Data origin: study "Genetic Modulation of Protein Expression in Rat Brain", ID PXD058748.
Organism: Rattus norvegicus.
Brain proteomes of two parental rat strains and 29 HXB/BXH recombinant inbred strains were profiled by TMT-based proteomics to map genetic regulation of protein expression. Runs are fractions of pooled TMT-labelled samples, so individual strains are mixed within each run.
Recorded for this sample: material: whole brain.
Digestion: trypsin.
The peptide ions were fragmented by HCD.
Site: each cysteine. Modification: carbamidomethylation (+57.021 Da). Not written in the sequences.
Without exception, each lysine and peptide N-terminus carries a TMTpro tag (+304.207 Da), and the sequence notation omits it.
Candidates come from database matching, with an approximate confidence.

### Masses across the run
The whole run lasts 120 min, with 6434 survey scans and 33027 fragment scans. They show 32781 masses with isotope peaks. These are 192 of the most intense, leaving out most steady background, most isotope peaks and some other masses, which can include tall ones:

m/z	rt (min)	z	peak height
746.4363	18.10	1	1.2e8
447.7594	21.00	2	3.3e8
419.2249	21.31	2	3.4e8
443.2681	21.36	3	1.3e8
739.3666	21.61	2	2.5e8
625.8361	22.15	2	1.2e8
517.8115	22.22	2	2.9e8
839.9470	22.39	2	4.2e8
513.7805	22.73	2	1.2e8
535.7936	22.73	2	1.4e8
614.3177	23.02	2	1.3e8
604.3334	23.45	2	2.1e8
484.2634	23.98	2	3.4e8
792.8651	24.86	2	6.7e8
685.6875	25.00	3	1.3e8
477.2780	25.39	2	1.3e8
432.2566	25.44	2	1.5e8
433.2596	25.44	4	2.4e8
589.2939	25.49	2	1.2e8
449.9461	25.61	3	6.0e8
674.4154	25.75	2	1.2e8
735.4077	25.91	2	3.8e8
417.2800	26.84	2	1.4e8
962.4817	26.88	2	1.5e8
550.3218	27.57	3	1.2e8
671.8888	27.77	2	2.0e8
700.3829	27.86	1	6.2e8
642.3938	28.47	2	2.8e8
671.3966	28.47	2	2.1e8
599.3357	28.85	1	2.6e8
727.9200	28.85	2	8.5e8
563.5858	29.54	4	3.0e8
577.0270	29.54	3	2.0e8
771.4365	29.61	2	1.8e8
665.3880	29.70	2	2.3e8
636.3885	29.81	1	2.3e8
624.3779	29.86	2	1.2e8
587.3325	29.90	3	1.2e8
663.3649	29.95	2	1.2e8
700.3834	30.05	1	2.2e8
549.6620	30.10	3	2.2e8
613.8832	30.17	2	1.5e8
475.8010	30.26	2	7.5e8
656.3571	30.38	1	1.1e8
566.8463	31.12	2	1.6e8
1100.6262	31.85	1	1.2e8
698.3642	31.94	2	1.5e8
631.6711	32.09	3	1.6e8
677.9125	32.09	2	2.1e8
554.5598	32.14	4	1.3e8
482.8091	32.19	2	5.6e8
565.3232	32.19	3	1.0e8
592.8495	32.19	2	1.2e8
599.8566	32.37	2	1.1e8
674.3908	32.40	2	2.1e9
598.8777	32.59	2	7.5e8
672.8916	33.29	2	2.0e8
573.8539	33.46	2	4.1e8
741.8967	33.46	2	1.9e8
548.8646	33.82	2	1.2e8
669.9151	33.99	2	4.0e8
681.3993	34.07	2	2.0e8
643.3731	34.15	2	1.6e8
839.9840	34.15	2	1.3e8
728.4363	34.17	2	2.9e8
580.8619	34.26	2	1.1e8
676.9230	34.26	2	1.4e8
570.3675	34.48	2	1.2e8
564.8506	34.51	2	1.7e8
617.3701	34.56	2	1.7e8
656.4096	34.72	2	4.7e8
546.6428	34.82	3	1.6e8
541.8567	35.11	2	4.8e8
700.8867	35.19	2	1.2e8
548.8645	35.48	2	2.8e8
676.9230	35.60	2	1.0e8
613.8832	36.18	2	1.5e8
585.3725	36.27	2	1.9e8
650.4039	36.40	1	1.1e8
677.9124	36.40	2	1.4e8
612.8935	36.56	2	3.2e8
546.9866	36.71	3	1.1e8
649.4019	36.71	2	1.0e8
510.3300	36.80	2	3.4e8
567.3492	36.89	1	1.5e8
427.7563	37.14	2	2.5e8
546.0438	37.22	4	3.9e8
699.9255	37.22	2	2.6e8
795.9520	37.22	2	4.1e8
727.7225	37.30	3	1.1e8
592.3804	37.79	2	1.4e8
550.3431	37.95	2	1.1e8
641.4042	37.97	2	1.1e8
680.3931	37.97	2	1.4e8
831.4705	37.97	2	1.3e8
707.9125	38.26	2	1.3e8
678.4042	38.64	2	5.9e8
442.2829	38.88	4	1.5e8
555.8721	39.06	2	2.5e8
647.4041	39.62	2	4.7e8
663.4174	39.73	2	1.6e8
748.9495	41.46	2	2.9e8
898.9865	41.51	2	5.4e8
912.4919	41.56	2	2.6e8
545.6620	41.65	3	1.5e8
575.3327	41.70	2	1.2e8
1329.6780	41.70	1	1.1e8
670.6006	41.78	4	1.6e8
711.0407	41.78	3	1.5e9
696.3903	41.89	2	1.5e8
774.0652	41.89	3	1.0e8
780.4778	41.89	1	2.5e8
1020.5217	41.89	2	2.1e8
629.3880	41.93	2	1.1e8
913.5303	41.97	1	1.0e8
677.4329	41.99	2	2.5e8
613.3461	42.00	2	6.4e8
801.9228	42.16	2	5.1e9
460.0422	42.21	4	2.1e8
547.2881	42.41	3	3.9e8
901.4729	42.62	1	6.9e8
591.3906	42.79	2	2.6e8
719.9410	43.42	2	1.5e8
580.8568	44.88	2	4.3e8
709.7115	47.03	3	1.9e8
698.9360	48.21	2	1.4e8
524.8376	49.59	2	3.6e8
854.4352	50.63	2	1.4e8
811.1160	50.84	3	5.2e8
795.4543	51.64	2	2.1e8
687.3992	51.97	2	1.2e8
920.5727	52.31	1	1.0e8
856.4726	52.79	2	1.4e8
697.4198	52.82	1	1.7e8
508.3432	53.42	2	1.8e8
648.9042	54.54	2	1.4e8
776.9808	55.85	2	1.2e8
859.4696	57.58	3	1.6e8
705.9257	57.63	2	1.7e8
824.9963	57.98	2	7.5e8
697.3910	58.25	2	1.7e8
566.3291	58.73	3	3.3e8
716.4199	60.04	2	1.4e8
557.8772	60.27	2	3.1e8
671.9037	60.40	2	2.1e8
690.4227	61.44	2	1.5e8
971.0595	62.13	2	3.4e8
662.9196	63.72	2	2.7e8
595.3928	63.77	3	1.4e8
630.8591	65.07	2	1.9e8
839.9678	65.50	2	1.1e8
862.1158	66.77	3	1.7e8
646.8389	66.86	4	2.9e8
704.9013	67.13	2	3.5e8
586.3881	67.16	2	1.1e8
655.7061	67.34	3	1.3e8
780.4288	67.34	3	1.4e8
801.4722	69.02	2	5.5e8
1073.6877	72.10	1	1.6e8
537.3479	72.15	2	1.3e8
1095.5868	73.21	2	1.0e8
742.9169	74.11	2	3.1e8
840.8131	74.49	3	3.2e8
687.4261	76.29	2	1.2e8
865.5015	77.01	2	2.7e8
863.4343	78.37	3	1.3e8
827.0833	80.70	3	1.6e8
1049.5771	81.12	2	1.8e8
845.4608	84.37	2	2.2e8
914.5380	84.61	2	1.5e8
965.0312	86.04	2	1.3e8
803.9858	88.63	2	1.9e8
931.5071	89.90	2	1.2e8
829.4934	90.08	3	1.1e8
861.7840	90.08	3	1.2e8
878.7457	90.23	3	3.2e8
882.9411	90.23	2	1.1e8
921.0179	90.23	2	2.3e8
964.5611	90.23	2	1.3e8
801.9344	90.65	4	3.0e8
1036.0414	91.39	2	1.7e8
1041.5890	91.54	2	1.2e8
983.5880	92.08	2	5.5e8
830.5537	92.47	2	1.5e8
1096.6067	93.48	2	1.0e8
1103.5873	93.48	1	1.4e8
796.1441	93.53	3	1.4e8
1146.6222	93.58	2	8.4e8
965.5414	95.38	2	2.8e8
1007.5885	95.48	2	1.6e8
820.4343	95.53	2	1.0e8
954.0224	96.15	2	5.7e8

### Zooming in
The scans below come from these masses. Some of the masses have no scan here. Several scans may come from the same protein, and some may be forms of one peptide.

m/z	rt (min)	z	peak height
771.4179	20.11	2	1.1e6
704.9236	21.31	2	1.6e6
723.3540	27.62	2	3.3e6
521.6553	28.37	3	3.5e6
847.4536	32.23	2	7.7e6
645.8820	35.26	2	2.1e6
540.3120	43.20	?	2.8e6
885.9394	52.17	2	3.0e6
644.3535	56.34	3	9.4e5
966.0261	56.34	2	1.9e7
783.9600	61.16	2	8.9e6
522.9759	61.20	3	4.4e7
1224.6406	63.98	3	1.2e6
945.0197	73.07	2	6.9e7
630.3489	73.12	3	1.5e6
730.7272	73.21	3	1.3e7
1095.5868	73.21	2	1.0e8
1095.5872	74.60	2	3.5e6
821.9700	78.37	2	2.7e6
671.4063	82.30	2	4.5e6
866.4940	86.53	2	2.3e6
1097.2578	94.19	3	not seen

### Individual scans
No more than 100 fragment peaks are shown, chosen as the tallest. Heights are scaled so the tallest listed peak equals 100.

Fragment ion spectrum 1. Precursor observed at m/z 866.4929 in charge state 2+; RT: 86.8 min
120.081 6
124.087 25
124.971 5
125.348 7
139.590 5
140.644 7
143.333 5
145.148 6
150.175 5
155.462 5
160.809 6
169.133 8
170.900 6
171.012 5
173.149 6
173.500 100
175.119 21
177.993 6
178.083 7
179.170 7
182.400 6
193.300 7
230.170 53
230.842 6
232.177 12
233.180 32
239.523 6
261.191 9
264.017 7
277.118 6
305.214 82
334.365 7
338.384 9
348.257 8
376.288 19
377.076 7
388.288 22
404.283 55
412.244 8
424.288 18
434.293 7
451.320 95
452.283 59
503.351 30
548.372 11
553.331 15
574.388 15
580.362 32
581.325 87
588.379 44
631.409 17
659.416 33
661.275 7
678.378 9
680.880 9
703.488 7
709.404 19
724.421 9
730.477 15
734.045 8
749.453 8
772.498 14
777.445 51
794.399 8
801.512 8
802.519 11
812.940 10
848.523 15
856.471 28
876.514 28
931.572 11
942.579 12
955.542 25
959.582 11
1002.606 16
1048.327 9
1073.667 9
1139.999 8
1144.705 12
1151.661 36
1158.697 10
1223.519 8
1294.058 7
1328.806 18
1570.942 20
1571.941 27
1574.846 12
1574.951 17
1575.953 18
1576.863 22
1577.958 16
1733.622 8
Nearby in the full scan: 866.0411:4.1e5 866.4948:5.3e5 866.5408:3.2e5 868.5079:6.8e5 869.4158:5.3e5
Peptide call: FEPVVFEEK (near certain, 99%)
Peak identities: y1 451.320; b2 581.325; intact tag 305.214; b1 452.283; b4 777.445; y7 1151.661; y2 580.362; b5 876.514; y4 856.471; y5 955.542; y3 709.404; a1 424.288; a2 553.331; a5 848.523; b3 678.378; a4 749.453; y1-NH3 434.293; immonium F 120.081
Apparently also in the isolation window: VVAGVASALAHK [z=2] - b2 503.351; b3 574.388; y2 588.379; b4 631.409; y3 659.416; b5 730.477; y4 772.498; b6 801.512; b8 959.582

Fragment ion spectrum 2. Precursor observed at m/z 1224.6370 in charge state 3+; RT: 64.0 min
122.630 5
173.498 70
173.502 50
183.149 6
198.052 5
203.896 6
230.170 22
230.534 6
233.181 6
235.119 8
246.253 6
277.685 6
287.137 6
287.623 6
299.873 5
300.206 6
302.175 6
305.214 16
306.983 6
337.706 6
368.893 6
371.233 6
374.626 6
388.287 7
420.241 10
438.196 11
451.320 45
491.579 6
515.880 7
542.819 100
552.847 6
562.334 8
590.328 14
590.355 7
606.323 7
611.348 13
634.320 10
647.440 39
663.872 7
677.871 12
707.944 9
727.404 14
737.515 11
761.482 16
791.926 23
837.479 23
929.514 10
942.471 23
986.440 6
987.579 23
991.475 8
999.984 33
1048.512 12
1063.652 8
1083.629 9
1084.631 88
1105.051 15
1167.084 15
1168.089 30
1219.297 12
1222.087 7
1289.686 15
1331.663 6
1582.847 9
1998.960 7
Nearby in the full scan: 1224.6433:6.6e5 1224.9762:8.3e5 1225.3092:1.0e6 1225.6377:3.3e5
Peptide call: KTEEEEVEGEDDPILEHPPENPVK (near certain, 99%)
Peak identities: y7^2 542.819; y7 1084.631; y1 451.320; y3 647.440; b12^2 999.984; y6 987.579; b8^2 791.926; y12^2 837.479; b11^2 942.471; intact tag 305.214; y4 761.482; b14^2 1105.051; b7^2 727.404; PILEH internal 590.328; y8^2 611.348; b13^2 1048.512; b6^2 677.871; PPEN internal 438.196; b1 737.515; PPENPV internal 634.320; b8 1582.847; HP internal 235.119; b12-NH3^2 991.475; b12 1998.960

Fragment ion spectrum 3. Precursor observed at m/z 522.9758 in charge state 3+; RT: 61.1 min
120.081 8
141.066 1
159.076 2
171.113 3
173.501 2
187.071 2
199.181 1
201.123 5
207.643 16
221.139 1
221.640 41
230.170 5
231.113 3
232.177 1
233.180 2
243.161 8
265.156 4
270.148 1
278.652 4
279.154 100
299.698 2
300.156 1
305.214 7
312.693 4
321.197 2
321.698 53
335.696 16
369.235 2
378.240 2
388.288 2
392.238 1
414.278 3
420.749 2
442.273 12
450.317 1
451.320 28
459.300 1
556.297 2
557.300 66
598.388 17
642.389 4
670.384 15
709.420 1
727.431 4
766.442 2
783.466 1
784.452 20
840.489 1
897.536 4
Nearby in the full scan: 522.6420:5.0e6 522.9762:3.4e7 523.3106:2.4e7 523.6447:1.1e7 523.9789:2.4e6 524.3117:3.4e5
Peptide call: HDIIGEFK (near certain, 99%)
Peak identities: b2^2 279.154; b2 557.300; b1^2 221.640; y1 451.320; y4 784.452; y2 598.388; b3^2 335.696; b3 670.384; b1 442.273; immonium F 120.081; intact tag 305.214; a3 642.389; y3 727.431; y5 897.536; a1 414.278; IG internal 171.113; GE internal 187.071; y2^2 299.698; b5^2 420.749; GE-CO internal 159.076; y4-H2O 766.442; IGE internal 300.156; b5 840.489; b2-H2O^2 270.148; b4^2 392.238; y3-H2O 709.420; b4 783.466

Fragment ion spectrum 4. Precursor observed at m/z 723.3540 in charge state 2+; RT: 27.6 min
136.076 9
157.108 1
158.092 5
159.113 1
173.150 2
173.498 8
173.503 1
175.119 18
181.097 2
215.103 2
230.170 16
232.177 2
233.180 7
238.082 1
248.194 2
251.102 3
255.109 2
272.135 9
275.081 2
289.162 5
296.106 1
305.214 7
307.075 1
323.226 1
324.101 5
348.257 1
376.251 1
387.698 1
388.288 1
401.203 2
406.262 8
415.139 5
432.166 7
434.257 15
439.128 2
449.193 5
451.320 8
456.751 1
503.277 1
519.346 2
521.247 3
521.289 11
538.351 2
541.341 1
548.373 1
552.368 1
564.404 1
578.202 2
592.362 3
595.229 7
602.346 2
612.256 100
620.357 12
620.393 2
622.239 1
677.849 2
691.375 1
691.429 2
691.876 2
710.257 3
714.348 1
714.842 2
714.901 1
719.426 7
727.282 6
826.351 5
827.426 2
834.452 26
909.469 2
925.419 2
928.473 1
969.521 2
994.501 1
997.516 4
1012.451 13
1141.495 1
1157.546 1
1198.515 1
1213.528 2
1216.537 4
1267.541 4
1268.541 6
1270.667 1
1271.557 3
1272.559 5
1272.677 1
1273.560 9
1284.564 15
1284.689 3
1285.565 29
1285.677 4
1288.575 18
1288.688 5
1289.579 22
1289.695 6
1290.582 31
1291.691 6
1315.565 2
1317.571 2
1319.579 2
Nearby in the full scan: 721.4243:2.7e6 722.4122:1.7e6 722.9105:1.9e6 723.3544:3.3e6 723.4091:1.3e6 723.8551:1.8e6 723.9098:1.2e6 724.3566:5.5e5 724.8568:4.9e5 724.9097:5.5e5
Peptide call: ESVVDYCNR (near certain, 99%)
Peak identities: y4 612.256; b5 834.452; y1 175.119; b1 434.257; y8 1012.451; b3 620.357; b2 521.289; immonium Y 136.076; y2-NH3 272.135; a1 406.262; y4-NH3 595.229; b4 719.426; intact tag 305.214; y3-NH3 432.166; y5 727.282; YC internal 324.101; y3 449.193; y2 289.162; y1-NH3 158.092; y6 826.351; b6 997.516; a3 592.362; y5-NH3 710.257; prec-NH3^2 714.842; SVVD internal 401.203; VD internal 215.103; DYC internal 439.128; b3-H2O 602.346; y7 925.419; a4 691.429; a6 969.521; CN internal 275.081; b7 1157.546; YC-CO internal 296.106; y1-H2O 157.108; b2-H2O 503.277; prec-H2O^2 714.348

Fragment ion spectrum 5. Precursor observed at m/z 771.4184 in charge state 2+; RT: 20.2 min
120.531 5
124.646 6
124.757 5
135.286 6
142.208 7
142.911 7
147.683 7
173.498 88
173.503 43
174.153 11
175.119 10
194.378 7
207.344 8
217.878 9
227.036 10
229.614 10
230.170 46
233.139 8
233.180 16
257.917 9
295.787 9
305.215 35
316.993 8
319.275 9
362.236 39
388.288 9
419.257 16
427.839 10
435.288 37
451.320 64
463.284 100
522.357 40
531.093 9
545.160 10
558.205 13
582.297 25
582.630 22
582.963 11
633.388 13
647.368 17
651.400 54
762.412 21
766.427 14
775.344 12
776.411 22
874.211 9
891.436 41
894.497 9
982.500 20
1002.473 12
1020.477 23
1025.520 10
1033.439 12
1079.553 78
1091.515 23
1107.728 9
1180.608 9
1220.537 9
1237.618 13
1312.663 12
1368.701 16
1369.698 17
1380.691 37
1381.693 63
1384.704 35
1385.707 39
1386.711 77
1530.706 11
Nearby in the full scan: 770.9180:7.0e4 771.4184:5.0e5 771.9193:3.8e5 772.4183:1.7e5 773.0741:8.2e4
Peptide call: GTPSEDEAK (near certain, 99%)
Peak identities: b2 463.284; y7 1079.553; y1 451.320; y3 651.400; b6 891.436; y2 522.357; b1 362.236; a2 435.288; intact tag 305.215; y8-NH3^2 582.297; b7 1020.477; b8 1091.515; b5 776.411; prec-H2O^2 762.412; y6 982.500; b4 647.368; y4 766.427; PSEDE internal 558.205; y3-H2O 633.388; b7-H2O 1002.473; y8 1180.608

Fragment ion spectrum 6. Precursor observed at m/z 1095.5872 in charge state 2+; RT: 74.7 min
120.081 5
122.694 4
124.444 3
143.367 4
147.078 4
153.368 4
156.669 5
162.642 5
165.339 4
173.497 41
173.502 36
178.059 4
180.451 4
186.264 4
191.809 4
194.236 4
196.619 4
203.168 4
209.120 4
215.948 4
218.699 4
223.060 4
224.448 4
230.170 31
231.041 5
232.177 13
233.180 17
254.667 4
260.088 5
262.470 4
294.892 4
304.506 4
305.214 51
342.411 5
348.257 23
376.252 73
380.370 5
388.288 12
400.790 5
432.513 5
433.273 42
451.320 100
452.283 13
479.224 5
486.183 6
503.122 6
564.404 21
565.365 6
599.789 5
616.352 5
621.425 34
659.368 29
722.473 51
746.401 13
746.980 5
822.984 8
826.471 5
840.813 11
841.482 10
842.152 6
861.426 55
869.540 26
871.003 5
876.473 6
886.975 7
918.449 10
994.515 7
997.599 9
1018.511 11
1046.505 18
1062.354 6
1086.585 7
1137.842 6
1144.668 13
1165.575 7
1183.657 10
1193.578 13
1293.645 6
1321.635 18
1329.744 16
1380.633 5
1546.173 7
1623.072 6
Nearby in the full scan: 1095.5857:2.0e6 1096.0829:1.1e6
Peptide call: AGPESDGQFQFTGIK (near certain, 99%)
Peak identities: y1 451.320; b1 376.252; b6 861.426; y4 722.473; intact tag 305.214; b2 433.273; y3 621.425; b4 659.368; y5 869.540; a1 348.257; y2 564.404; b10 1321.635; b8 1046.505; y9 1329.744; b5 746.401; y7 1144.668; b9 1193.578; a8 1018.511; b7 918.449; y6 997.599; a9 1165.575; prec-H2O^2 1086.585; PESDG internal 486.183; a10 1293.645; SDG internal 260.088; immonium F 120.081

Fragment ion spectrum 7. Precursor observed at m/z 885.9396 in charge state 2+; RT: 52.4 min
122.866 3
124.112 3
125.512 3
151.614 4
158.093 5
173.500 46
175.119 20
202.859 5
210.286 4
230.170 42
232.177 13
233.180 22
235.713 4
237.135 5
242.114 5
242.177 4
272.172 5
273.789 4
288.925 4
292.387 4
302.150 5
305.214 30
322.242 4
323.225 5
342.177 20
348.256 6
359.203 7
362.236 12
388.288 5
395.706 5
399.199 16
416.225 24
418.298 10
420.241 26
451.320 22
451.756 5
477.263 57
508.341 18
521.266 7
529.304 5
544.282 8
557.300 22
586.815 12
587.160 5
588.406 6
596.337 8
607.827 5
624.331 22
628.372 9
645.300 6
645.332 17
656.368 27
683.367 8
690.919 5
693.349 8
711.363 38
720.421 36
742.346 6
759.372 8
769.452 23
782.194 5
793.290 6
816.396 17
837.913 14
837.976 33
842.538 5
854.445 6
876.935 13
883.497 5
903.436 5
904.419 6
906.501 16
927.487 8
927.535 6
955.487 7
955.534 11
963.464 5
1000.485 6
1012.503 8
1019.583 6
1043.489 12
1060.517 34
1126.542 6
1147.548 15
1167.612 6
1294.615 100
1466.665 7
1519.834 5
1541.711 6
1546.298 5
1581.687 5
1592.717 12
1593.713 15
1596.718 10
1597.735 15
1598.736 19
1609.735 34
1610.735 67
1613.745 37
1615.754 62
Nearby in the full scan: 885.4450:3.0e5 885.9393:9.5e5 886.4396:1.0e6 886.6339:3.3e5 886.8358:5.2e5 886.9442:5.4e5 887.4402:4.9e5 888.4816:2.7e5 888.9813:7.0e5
Peptide call: GDFSPFGNTQGPSR (near certain, 99%)
Peak identities: y12 1294.615; b2 477.263; b4 711.363; y10 1060.517; intact tag 305.214; y4 416.225; b3 624.331; y1 175.119; y3-NH3 342.177; y8 816.396; y6 645.332; y4-NH3 399.199; y11 1147.548; prec-H2O^2 876.935; y10-NH3 1043.489; b1 362.236; a4 683.367; a3 596.337; y5 544.282; a6 927.487; b4-H2O 693.349; b7 1012.503; y7 759.372; b6 955.487; y3 359.203; y7-NH3 742.346; b8 1126.542; PFGNTQ internal 645.300; y9 963.464; GPS internal 242.114; PFG internal 302.150; y1-NH3 158.093

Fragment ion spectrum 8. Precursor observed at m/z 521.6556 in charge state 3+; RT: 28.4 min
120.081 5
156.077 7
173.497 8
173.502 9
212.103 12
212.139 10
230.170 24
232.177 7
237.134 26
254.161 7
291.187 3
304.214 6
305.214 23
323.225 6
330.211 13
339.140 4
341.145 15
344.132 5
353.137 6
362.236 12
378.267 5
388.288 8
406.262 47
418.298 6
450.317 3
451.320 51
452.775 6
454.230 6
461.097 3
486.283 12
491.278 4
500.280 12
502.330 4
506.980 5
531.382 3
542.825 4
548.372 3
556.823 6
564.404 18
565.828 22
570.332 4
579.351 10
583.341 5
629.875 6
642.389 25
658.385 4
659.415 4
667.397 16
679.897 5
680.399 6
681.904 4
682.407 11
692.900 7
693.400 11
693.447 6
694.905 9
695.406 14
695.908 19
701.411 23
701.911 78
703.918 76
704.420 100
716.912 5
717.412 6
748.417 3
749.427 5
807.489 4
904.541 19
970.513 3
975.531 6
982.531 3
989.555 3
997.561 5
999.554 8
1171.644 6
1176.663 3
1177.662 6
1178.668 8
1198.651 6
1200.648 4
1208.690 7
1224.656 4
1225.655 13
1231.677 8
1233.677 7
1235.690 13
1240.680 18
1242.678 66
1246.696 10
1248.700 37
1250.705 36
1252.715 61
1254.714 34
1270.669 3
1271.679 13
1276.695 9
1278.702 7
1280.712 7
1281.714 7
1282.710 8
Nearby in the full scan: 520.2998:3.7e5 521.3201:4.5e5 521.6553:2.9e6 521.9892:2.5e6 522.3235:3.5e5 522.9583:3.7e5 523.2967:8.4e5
Peptide call: TPRPNELK (near certain, 99%)
Peak identities: y1 451.320; b1 406.262; b3-NH3 642.389; intact tag 305.214; y5 904.541; y2 564.404; b3^2 330.211; b6^2 500.280; y7^2 579.351; b6 999.554; b7^2 556.823; y3 693.447; y5^2 452.775; a1 378.267; y4 807.489; b3 659.415; b6-H2O^2 491.278; b6-NH3 982.531

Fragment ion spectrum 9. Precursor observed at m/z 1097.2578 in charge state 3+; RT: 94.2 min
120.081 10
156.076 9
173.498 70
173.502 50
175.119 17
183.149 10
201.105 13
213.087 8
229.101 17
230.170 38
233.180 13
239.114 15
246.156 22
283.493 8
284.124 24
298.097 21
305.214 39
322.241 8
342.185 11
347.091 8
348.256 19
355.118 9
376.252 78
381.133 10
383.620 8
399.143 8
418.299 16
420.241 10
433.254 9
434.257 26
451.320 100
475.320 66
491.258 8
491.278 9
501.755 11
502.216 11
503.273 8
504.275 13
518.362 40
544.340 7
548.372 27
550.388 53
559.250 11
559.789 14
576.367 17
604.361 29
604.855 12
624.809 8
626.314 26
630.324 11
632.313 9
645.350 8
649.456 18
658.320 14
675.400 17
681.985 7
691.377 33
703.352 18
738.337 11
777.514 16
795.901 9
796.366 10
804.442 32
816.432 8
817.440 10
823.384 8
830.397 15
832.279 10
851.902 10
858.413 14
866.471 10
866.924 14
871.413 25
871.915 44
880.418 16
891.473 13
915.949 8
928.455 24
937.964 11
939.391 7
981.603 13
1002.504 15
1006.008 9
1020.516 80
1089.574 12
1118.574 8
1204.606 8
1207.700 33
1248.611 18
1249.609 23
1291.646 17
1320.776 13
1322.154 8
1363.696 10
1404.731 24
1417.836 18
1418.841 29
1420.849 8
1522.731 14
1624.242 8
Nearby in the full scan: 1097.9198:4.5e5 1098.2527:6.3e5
Peptide call: EGLAESEPMICHTLPLPEGFQVVK (near certain, 99%)
Peak identities: y1 451.320; b7 1020.516; y2 550.388; b13-H2O^2 iso1 871.915; intact tag 305.214; y8 1207.700; b5 804.442; b3 604.361; y10 iso1 1418.841; b1 434.257; b13-H2O^2 871.413; PEG internal 284.124; b9 iso1 1249.609; y3 649.456; b9 1248.611; y10 1417.836; b4 675.400; a3 576.367; y4 777.514; b13^2 880.418; b7-H2O 1002.504; PEGFQV internal 658.320; y9 1320.776; b6 891.473; y6 981.603; PMI internal 342.185; PEGFQ internal 559.250; PMIC internal 502.216; immonium F 120.081; CHT-H2O internal 381.133; b2 491.278; CHT internal 399.143

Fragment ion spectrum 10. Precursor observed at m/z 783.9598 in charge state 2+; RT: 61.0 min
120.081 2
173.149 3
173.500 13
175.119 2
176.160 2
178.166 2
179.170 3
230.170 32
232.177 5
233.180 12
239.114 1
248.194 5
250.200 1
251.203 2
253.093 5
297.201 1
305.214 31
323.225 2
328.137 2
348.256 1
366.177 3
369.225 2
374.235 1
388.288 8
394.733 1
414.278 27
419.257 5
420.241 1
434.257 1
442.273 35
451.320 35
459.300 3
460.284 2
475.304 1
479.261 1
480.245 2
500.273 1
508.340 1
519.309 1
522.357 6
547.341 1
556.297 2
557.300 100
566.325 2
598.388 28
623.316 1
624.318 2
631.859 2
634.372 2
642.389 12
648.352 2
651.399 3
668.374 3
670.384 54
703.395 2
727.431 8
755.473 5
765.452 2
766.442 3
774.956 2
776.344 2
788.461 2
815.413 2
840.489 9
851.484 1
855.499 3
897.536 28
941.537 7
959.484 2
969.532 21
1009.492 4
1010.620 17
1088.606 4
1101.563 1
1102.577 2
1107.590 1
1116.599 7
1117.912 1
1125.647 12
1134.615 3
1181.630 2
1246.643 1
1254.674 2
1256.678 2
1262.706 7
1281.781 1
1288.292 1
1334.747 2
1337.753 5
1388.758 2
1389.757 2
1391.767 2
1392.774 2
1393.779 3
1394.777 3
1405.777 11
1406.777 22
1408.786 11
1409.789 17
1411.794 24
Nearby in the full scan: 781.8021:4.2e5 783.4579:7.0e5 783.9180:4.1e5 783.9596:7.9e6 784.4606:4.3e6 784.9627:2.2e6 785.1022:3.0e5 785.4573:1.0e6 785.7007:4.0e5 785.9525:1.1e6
The same neutral mass as scan 3, at another charge and at about the same time. Recurring here: that scan's b1, b2, b3, b5, y1, y2, y3 and y5.
Peptide call: HDIIGEFK (near certain, 99%)
Peak identities: b2 557.300; b3 670.384; y1 451.320; b1 442.273; intact tag 305.214; y2 598.388; y5 897.536; a1 414.278; b6 969.532; y6 1010.620; y7 1125.647; a3 642.389; b5 840.489; y3 727.431; b7 1116.599; a6 941.537; a7 1088.606; y4-H2O 766.442; prec-H2O^2 774.956; immonium F 120.081; b4-H2O 765.452

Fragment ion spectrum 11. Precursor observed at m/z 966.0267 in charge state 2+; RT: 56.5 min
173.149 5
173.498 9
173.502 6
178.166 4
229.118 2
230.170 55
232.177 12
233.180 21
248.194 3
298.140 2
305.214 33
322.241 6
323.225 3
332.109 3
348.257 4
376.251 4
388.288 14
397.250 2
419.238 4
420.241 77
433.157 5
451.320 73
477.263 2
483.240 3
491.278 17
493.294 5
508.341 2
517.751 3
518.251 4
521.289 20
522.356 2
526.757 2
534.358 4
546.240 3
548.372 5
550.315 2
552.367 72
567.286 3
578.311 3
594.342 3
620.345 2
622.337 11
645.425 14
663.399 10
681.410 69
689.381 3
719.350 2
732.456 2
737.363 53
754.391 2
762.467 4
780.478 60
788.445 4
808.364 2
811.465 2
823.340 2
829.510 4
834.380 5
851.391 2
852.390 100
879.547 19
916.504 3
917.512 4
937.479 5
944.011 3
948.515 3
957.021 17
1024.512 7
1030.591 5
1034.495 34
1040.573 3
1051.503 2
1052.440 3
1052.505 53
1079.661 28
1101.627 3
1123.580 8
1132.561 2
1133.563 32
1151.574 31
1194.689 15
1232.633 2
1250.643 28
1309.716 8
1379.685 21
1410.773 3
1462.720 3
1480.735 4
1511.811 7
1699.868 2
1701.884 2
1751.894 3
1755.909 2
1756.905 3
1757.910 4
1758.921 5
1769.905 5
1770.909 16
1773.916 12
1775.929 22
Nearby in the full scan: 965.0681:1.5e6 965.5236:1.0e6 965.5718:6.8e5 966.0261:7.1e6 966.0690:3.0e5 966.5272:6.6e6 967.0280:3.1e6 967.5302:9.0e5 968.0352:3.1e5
Peptide call: DTTDDLSVVETK (near certain, 99%)
Peak identities: b5 852.390; b1 420.241; y1 451.320; y2 552.367; y3 681.410; y4 780.478; b7 1052.505; b4 737.363; b7-H2O 1034.495; intact tag 305.214; b8-H2O 1133.563; b8 1151.574; b9 1250.643; y7 1079.661; b10 1379.685; b2 521.289; y5 879.547; prec-H2O^2 957.021; y8 1194.689; b3 622.337; y3-H2O 663.399; a8 1123.580; y9 1309.716; y11 1511.811; a7 1024.512; b5-H2O 834.380; a2 493.294; TTDD internal 433.157; b11 1480.735; y2-H2O 534.358; y4-H2O 762.467; y10 1410.773; b11-H2O 1462.720; TDD internal 332.109; a3 594.342; b9-H2O 1232.633; DL internal 229.118; b4-H2O 719.350
Apparently also in the isolation window: ADPTVQLAPSPPK [z=2] - b2 491.278; y2 548.372; y3 645.425; b4 689.381; y4 732.456; b5 788.445; y5 829.510; b6 916.504

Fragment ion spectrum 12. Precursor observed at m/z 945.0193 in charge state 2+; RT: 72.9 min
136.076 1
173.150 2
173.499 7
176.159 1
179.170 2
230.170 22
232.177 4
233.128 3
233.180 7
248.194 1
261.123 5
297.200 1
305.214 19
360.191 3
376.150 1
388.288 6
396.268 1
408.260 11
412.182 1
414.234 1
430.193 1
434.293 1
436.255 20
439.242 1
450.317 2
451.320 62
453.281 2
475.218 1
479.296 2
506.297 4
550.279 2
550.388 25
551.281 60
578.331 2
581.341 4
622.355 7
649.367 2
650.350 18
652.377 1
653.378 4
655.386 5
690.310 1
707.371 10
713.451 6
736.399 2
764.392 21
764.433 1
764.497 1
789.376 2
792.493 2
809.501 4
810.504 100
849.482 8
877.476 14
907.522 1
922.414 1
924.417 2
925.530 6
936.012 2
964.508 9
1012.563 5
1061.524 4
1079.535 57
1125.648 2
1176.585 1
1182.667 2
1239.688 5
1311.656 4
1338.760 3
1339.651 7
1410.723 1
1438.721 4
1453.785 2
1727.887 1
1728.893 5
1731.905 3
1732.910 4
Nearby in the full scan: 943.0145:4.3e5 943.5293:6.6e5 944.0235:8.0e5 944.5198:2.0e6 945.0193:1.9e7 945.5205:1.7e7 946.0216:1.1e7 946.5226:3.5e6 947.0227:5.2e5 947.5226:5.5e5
Peptide call: MDVGGLSDPYVK (near certain, 99%)
Peak identities: y4 810.504; y1 451.320; b2 551.281; b8 1079.535; y2 550.388; b5 764.392; b1 436.255; intact tag 305.214; b3 650.350; b6 877.476; a1 408.260; b4 707.371; b7 964.508; a6 849.482; a3 622.355; b10 1339.651; y3 713.451; y5 925.530; PY internal 261.123; y6 1012.563; y9 1239.688; b11 1438.721; b8-H2O 1061.524; a10 1311.656; PYV internal 360.191; PY-CO internal 233.128; y10 1338.760; y8 1182.667; prec-H2O^2 936.012; y7 1125.648; y4-H2O 792.493; a5 736.399; y11 1453.785; immonium Y 136.076; y5-H2O 907.522; DPY internal 376.150; a11 1410.723; b9 1176.585; DPYV internal 475.218; y1-NH3 434.293

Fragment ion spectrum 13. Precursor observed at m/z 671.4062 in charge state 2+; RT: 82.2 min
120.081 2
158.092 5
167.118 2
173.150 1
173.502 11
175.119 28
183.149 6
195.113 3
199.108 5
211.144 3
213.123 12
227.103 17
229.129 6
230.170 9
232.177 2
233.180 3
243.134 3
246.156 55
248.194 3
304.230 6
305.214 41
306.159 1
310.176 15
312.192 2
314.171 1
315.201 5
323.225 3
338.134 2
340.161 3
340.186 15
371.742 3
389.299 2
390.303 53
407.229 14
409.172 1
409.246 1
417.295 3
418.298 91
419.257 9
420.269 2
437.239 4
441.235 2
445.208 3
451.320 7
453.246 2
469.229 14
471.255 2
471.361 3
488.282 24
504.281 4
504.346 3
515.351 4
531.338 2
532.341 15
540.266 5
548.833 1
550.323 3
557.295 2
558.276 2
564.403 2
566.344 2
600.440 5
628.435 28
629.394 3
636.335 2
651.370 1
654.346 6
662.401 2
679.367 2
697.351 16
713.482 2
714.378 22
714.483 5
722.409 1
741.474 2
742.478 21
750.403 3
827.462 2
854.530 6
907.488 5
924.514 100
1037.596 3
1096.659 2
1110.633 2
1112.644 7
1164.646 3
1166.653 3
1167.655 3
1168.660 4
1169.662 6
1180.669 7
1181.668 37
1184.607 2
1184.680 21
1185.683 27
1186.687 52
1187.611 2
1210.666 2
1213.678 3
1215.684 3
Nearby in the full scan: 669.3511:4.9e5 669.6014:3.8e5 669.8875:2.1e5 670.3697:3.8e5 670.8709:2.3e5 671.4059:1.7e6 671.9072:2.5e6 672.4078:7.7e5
Peptide call: IPIPELEAR (near certain, 99%)
Peak identities: y8 924.514; b1 418.298; y2 246.156; a1 390.303; intact tag 305.214; y1 175.119; b3 628.435; y4 488.282; y6 714.378; PE internal 227.103; y6-NH3 697.351; IPE internal 340.186; PELE internal 469.229; y2-NH3 229.129; b5 854.530; PI-CO internal 183.149; y1-NH3 158.092; a3 600.440; y8-NH3 907.488; PELEA internal 540.266; PE-CO internal 199.108; PIPE internal 437.239; b2 515.351; PI internal 211.144; PIPEL internal 550.323; EL internal 243.134; PIPELE internal 679.367; y7 827.462; y4-NH3 471.255; b7 1096.659; prec-H2O^2 662.401; LEA internal 314.171

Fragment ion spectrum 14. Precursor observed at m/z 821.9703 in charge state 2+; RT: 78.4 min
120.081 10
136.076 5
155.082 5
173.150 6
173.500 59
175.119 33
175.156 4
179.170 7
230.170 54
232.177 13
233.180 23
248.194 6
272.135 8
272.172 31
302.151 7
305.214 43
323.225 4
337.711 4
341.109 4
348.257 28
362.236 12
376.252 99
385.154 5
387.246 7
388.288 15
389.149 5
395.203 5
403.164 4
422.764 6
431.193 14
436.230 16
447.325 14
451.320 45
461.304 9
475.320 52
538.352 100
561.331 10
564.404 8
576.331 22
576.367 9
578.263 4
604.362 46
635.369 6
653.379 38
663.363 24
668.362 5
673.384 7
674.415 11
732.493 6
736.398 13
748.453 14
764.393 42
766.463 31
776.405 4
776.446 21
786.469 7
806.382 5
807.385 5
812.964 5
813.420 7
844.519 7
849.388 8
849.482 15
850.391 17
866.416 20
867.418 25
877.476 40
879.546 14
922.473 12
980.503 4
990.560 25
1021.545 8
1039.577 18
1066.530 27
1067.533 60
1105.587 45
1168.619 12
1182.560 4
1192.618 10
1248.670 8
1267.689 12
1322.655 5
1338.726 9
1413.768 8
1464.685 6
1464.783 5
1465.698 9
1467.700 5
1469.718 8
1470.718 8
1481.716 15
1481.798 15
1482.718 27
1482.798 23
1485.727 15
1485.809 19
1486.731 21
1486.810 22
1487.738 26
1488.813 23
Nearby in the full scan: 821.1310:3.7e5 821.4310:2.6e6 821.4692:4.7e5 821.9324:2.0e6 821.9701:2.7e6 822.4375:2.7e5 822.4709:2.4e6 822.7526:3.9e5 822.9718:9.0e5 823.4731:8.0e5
Peptide call: AVECLLDSK (near certain, 99%)
Peak identities: y2 538.352; b1 376.252; b2 475.320; b3 604.362; b7 1105.587; y1 451.320; intact tag 305.214; b4 764.393; b5 877.476; y3 653.379; y4 766.463; a1 348.257; b6 990.560; y6 1039.577; a5 849.482; a2 447.325; y4-H2O 748.453; y5 879.546; a4 736.398; y8 1267.689; y7 1168.619; b8 1192.618; a3 576.367; y3-H2O 635.369; prec-H2O^2 812.964; VEC internal 389.149; ECL-H2O internal 385.154; ECL internal 403.164
Apparently also in the isolation window: GVDSIPGFEFNR [z=2] - y1 175.119; y3 436.230; b2 461.304; b3 576.331; b4 663.363; b5 776.446; y7 866.416; y9 1066.530

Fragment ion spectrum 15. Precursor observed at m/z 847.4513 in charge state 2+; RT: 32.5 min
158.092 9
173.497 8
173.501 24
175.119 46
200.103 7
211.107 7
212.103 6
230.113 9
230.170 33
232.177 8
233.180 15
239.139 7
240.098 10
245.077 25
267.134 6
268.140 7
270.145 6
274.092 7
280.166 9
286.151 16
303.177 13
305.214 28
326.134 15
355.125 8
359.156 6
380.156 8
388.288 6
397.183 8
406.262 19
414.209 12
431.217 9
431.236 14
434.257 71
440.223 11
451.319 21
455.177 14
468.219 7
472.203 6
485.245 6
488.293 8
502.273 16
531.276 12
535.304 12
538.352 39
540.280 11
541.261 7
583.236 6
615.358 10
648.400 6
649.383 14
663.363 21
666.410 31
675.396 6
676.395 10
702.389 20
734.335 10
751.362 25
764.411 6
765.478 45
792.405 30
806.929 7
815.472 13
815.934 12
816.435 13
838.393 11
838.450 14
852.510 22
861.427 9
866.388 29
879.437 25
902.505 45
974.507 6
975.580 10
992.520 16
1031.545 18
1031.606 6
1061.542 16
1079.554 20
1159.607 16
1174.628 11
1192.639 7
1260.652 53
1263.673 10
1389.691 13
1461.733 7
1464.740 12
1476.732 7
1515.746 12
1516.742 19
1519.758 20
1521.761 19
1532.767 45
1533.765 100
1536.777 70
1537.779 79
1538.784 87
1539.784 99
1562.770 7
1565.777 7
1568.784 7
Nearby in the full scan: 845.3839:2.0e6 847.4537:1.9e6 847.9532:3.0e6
Peptide call: ETQESLSLAQQR (near certain, 99%)
Peak identities: b1 434.257; y11 1260.652; y1 175.119; y8 902.505; b4 792.405; intact tag 305.214; b5 879.437; b3 663.363; y6 702.389; b7 1079.554; a1 406.262; y9 1031.545; y4 502.273; y10 1159.607; y2-NH3 286.151; b7-H2O 1061.542; b6 992.520; y3 431.236; prec-H2O^2 838.450; y2 303.177; y7 815.472; b2 535.304; y3-NH3 414.209; b8-H2O 1174.628; y5 615.358; b9 1263.673; b5-H2O 861.427; y1-NH3 158.092; b8 1192.639; y4-NH3 485.245; b6-H2O 974.507; TQE internal 359.156; a4 764.411

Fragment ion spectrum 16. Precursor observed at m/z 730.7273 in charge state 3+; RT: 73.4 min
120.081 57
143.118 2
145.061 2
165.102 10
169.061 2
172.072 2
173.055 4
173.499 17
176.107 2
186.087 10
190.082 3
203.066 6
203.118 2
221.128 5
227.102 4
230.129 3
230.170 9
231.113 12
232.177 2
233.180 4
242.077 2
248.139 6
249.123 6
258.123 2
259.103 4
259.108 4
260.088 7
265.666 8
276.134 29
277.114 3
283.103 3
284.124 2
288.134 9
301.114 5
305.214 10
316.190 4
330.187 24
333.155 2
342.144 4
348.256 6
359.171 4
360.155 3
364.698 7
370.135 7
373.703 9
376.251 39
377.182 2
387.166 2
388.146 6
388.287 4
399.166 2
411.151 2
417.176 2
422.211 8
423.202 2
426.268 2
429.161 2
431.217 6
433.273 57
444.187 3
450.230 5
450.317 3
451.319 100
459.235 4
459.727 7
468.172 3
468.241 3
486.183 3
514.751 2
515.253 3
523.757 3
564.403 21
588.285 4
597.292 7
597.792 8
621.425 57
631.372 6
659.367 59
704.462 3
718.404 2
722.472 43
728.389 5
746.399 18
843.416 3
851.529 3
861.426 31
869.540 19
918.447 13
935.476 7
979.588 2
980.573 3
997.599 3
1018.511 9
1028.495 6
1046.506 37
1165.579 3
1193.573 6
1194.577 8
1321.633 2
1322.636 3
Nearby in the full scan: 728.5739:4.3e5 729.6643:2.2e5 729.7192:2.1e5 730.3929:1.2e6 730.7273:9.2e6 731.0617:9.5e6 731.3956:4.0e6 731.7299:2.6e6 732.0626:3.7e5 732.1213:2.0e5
Same neutral mass as scan 6, in a different charge state. The peaks in common include that scan's b9, b10, y1, y2, y3, y4, y5 and y6.
Peptide call: AGPESDGQFQFTGIK (near certain, 99%)
Peak identities: y1 451.319; b4 659.367; b2 433.273; y3 621.425; immonium F 120.081; y4 722.472; b1 376.251; b8 1046.506; b6 861.426; QF internal 276.134; y2 564.403; y5 869.540; b5 746.399; b7 918.447; FT-H2O internal 231.113; GQ internal 186.087; intact tag 305.214; a8 1018.511; b9 iso1 1194.577; SDG internal 260.088; b9 1193.573; a4 631.372; SD internal 203.066; FT internal 249.123; QF-CO internal 248.139; a1 348.256; SDGQ internal 388.146; b8-H2O 1028.495; DGQ internal 301.114; b5-H2O 728.389; FT-CO internal 221.128; QFT-H2O internal 359.171; PE internal 227.102; DG internal 173.055; y6 997.599; y6-NH3 980.573; b6-H2O 843.416; a9 1165.579; y5-H2O 851.529; y4-H2O 704.462; PESDG internal 486.183; b10 iso1 1322.636; GQF internal 333.155; b10 1321.633; FQF internal 423.202; a5 718.404; PESD internal 429.161; GPE internal 284.124; y6-H2O 979.588; DG-CO internal 145.061; QFT internal 377.182; y5-H2O^2 426.268; SDG-H2O internal 242.077

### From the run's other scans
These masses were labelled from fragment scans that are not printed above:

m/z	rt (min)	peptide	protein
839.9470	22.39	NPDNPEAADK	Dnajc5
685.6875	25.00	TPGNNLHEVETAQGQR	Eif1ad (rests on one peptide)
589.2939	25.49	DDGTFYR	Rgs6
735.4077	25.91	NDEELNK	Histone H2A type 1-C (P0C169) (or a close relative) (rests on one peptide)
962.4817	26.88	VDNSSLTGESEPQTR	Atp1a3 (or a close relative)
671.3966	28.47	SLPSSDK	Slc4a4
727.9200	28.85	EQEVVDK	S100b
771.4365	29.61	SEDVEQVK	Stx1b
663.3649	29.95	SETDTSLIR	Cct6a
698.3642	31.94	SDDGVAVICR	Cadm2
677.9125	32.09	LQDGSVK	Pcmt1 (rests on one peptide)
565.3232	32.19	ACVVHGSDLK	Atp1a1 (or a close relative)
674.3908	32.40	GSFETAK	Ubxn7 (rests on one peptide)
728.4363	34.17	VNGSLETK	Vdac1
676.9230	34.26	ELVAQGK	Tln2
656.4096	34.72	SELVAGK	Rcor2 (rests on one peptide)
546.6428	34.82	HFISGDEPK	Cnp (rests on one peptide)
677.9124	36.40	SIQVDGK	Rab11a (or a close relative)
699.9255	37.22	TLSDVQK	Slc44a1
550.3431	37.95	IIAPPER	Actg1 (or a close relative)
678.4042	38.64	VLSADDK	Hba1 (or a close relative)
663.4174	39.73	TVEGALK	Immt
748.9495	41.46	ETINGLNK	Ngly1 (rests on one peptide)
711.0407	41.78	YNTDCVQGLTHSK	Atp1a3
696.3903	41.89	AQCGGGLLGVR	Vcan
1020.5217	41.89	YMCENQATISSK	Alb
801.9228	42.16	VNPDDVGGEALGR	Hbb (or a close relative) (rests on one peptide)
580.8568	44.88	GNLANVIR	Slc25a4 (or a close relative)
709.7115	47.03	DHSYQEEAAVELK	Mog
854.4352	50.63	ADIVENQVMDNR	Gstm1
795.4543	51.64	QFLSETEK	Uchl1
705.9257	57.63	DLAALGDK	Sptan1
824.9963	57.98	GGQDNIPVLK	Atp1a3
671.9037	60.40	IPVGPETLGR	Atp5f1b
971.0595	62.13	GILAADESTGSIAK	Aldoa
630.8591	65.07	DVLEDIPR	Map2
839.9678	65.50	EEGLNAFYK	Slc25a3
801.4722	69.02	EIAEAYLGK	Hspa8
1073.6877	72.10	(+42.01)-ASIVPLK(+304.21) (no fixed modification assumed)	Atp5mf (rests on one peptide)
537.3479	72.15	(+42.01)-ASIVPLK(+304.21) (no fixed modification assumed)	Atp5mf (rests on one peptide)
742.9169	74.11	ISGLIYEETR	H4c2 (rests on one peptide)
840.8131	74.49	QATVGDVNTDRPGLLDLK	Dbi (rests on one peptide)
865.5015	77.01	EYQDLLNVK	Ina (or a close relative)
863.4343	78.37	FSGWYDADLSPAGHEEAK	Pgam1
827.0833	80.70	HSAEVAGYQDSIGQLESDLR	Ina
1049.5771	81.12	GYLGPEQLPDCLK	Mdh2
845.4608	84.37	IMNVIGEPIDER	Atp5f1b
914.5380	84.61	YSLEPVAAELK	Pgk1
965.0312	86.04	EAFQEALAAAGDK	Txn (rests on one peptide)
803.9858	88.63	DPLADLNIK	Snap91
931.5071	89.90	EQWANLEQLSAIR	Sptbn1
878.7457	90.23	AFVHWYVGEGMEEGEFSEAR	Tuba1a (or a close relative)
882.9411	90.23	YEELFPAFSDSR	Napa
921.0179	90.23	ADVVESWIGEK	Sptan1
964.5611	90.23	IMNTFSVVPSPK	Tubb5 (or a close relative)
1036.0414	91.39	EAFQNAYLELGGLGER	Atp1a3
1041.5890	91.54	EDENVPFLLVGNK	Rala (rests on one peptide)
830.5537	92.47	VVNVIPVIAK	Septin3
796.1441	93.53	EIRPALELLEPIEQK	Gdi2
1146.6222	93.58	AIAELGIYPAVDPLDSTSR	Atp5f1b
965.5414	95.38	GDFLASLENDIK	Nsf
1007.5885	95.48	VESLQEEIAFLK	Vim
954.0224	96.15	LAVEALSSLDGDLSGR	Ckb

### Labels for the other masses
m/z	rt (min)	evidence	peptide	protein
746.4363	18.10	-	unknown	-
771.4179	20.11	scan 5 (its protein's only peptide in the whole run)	GTPSEDEAK	Syn3 (rests on one peptide)
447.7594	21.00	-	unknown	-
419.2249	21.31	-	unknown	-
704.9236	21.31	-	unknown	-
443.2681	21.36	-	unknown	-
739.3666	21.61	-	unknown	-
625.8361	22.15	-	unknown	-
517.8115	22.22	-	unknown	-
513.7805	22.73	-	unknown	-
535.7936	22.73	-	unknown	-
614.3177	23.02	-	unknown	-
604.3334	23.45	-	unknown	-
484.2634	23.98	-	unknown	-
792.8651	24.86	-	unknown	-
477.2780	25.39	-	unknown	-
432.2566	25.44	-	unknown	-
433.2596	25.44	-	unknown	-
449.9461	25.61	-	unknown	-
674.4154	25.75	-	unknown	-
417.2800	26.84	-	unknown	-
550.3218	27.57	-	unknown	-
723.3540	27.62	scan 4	ESVVDYCNR	Sec62
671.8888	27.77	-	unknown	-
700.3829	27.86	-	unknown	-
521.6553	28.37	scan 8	TPRPNELK	Camsap2
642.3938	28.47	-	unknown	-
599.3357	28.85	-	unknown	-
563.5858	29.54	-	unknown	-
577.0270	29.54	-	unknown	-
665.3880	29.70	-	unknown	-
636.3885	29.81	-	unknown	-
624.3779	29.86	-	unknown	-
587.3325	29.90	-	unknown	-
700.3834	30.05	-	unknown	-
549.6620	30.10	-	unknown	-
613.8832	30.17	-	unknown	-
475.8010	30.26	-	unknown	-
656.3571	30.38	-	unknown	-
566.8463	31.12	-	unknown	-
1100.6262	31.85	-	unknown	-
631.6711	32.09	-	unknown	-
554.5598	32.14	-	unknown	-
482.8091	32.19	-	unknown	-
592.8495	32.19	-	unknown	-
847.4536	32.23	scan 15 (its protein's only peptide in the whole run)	ETQESLSLAQQR	Ppfia2 (rests on one peptide)
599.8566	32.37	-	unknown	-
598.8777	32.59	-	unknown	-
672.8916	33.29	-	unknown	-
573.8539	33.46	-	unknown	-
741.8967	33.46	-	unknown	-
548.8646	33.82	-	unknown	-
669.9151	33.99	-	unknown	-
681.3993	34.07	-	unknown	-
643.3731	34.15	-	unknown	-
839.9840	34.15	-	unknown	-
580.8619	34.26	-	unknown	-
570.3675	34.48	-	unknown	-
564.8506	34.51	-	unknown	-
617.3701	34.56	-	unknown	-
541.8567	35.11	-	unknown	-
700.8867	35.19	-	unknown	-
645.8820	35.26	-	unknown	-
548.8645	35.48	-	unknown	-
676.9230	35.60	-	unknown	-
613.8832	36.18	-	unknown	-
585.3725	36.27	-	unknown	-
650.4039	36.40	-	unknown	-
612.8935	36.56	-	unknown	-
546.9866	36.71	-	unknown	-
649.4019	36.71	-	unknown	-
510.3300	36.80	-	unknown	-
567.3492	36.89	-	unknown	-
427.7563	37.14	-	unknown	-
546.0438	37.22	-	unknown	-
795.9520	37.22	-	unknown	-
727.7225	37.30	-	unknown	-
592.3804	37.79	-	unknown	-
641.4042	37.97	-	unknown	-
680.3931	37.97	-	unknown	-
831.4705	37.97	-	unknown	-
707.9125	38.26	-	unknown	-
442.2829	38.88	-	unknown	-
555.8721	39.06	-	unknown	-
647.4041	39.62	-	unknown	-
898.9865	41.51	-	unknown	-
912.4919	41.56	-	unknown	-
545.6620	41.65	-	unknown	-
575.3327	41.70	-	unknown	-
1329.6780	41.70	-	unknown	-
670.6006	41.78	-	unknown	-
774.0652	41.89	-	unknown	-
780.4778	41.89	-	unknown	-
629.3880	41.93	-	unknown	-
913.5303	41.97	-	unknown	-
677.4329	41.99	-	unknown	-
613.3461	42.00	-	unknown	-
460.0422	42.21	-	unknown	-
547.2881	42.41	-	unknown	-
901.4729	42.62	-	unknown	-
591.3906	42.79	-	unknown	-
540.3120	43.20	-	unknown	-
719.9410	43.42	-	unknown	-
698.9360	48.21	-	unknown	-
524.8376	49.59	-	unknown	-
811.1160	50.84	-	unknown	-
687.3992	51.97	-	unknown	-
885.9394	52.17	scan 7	GDFSPFGNTQGPSR	Rab3gap2
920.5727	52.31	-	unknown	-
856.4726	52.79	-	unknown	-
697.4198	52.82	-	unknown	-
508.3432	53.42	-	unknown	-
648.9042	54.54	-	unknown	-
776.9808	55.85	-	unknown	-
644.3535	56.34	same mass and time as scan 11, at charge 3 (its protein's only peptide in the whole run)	DTTDDLSVVETK	Gjc3 (rests on one peptide)
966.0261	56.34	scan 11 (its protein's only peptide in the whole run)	DTTDDLSVVETK	Gjc3 (rests on one peptide)
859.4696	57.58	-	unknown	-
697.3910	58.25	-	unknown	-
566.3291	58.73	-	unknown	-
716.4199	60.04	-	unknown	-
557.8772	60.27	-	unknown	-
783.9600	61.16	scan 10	HDIIGEFK	Syt1
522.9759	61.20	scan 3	HDIIGEFK	Syt1
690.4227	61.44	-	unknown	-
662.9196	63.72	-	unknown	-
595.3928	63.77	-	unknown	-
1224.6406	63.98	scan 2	KTEEEEVEGEDDPILEHPPENPVK	Impact
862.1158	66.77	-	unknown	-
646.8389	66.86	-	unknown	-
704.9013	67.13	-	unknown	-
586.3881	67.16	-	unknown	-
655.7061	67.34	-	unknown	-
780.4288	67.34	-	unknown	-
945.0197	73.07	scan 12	MDVGGLSDPYVK	Syt1 (or a close relative)
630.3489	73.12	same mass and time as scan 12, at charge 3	MDVGGLSDPYVK	Syt1 (or a close relative)
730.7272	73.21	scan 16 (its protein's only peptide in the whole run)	AGPESDGQFQFTGIK	Atp5mk (rests on one peptide)
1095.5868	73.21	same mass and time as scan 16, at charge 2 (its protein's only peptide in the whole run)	AGPESDGQFQFTGIK	Atp5mk (rests on one peptide)
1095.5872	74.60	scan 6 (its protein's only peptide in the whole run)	AGPESDGQFQFTGIK	Atp5mk (rests on one peptide)
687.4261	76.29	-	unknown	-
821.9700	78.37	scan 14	AVECLLDSK	Sec62
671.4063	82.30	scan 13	IPIPELEAR	Pmpcb
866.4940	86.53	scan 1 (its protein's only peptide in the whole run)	FEPVVFEEK	Kcnj4 (rests on one peptide)
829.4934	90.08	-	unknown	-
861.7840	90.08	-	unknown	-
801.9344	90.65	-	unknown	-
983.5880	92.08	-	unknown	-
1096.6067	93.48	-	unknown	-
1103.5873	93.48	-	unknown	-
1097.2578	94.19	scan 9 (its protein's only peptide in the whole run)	EGLAESEPMICHTLPLPEGFQVVK	Ctcf (rests on one peptide)
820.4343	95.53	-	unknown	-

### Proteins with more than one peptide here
- Scans 3, 10 and 12: 2 peptides of Synaptotagmin-1 (Syt1, P21707). These scans cover residues 237-244 and 302-313 of its 421 residues. 1 of the peptides could also come from a close relative.
- Scans 4 and 14: 2 peptides of Translocation protein SEC62 (Sec62, Q7TP42). These scans cover residues 259-267 and 283-291 of its 605 residues.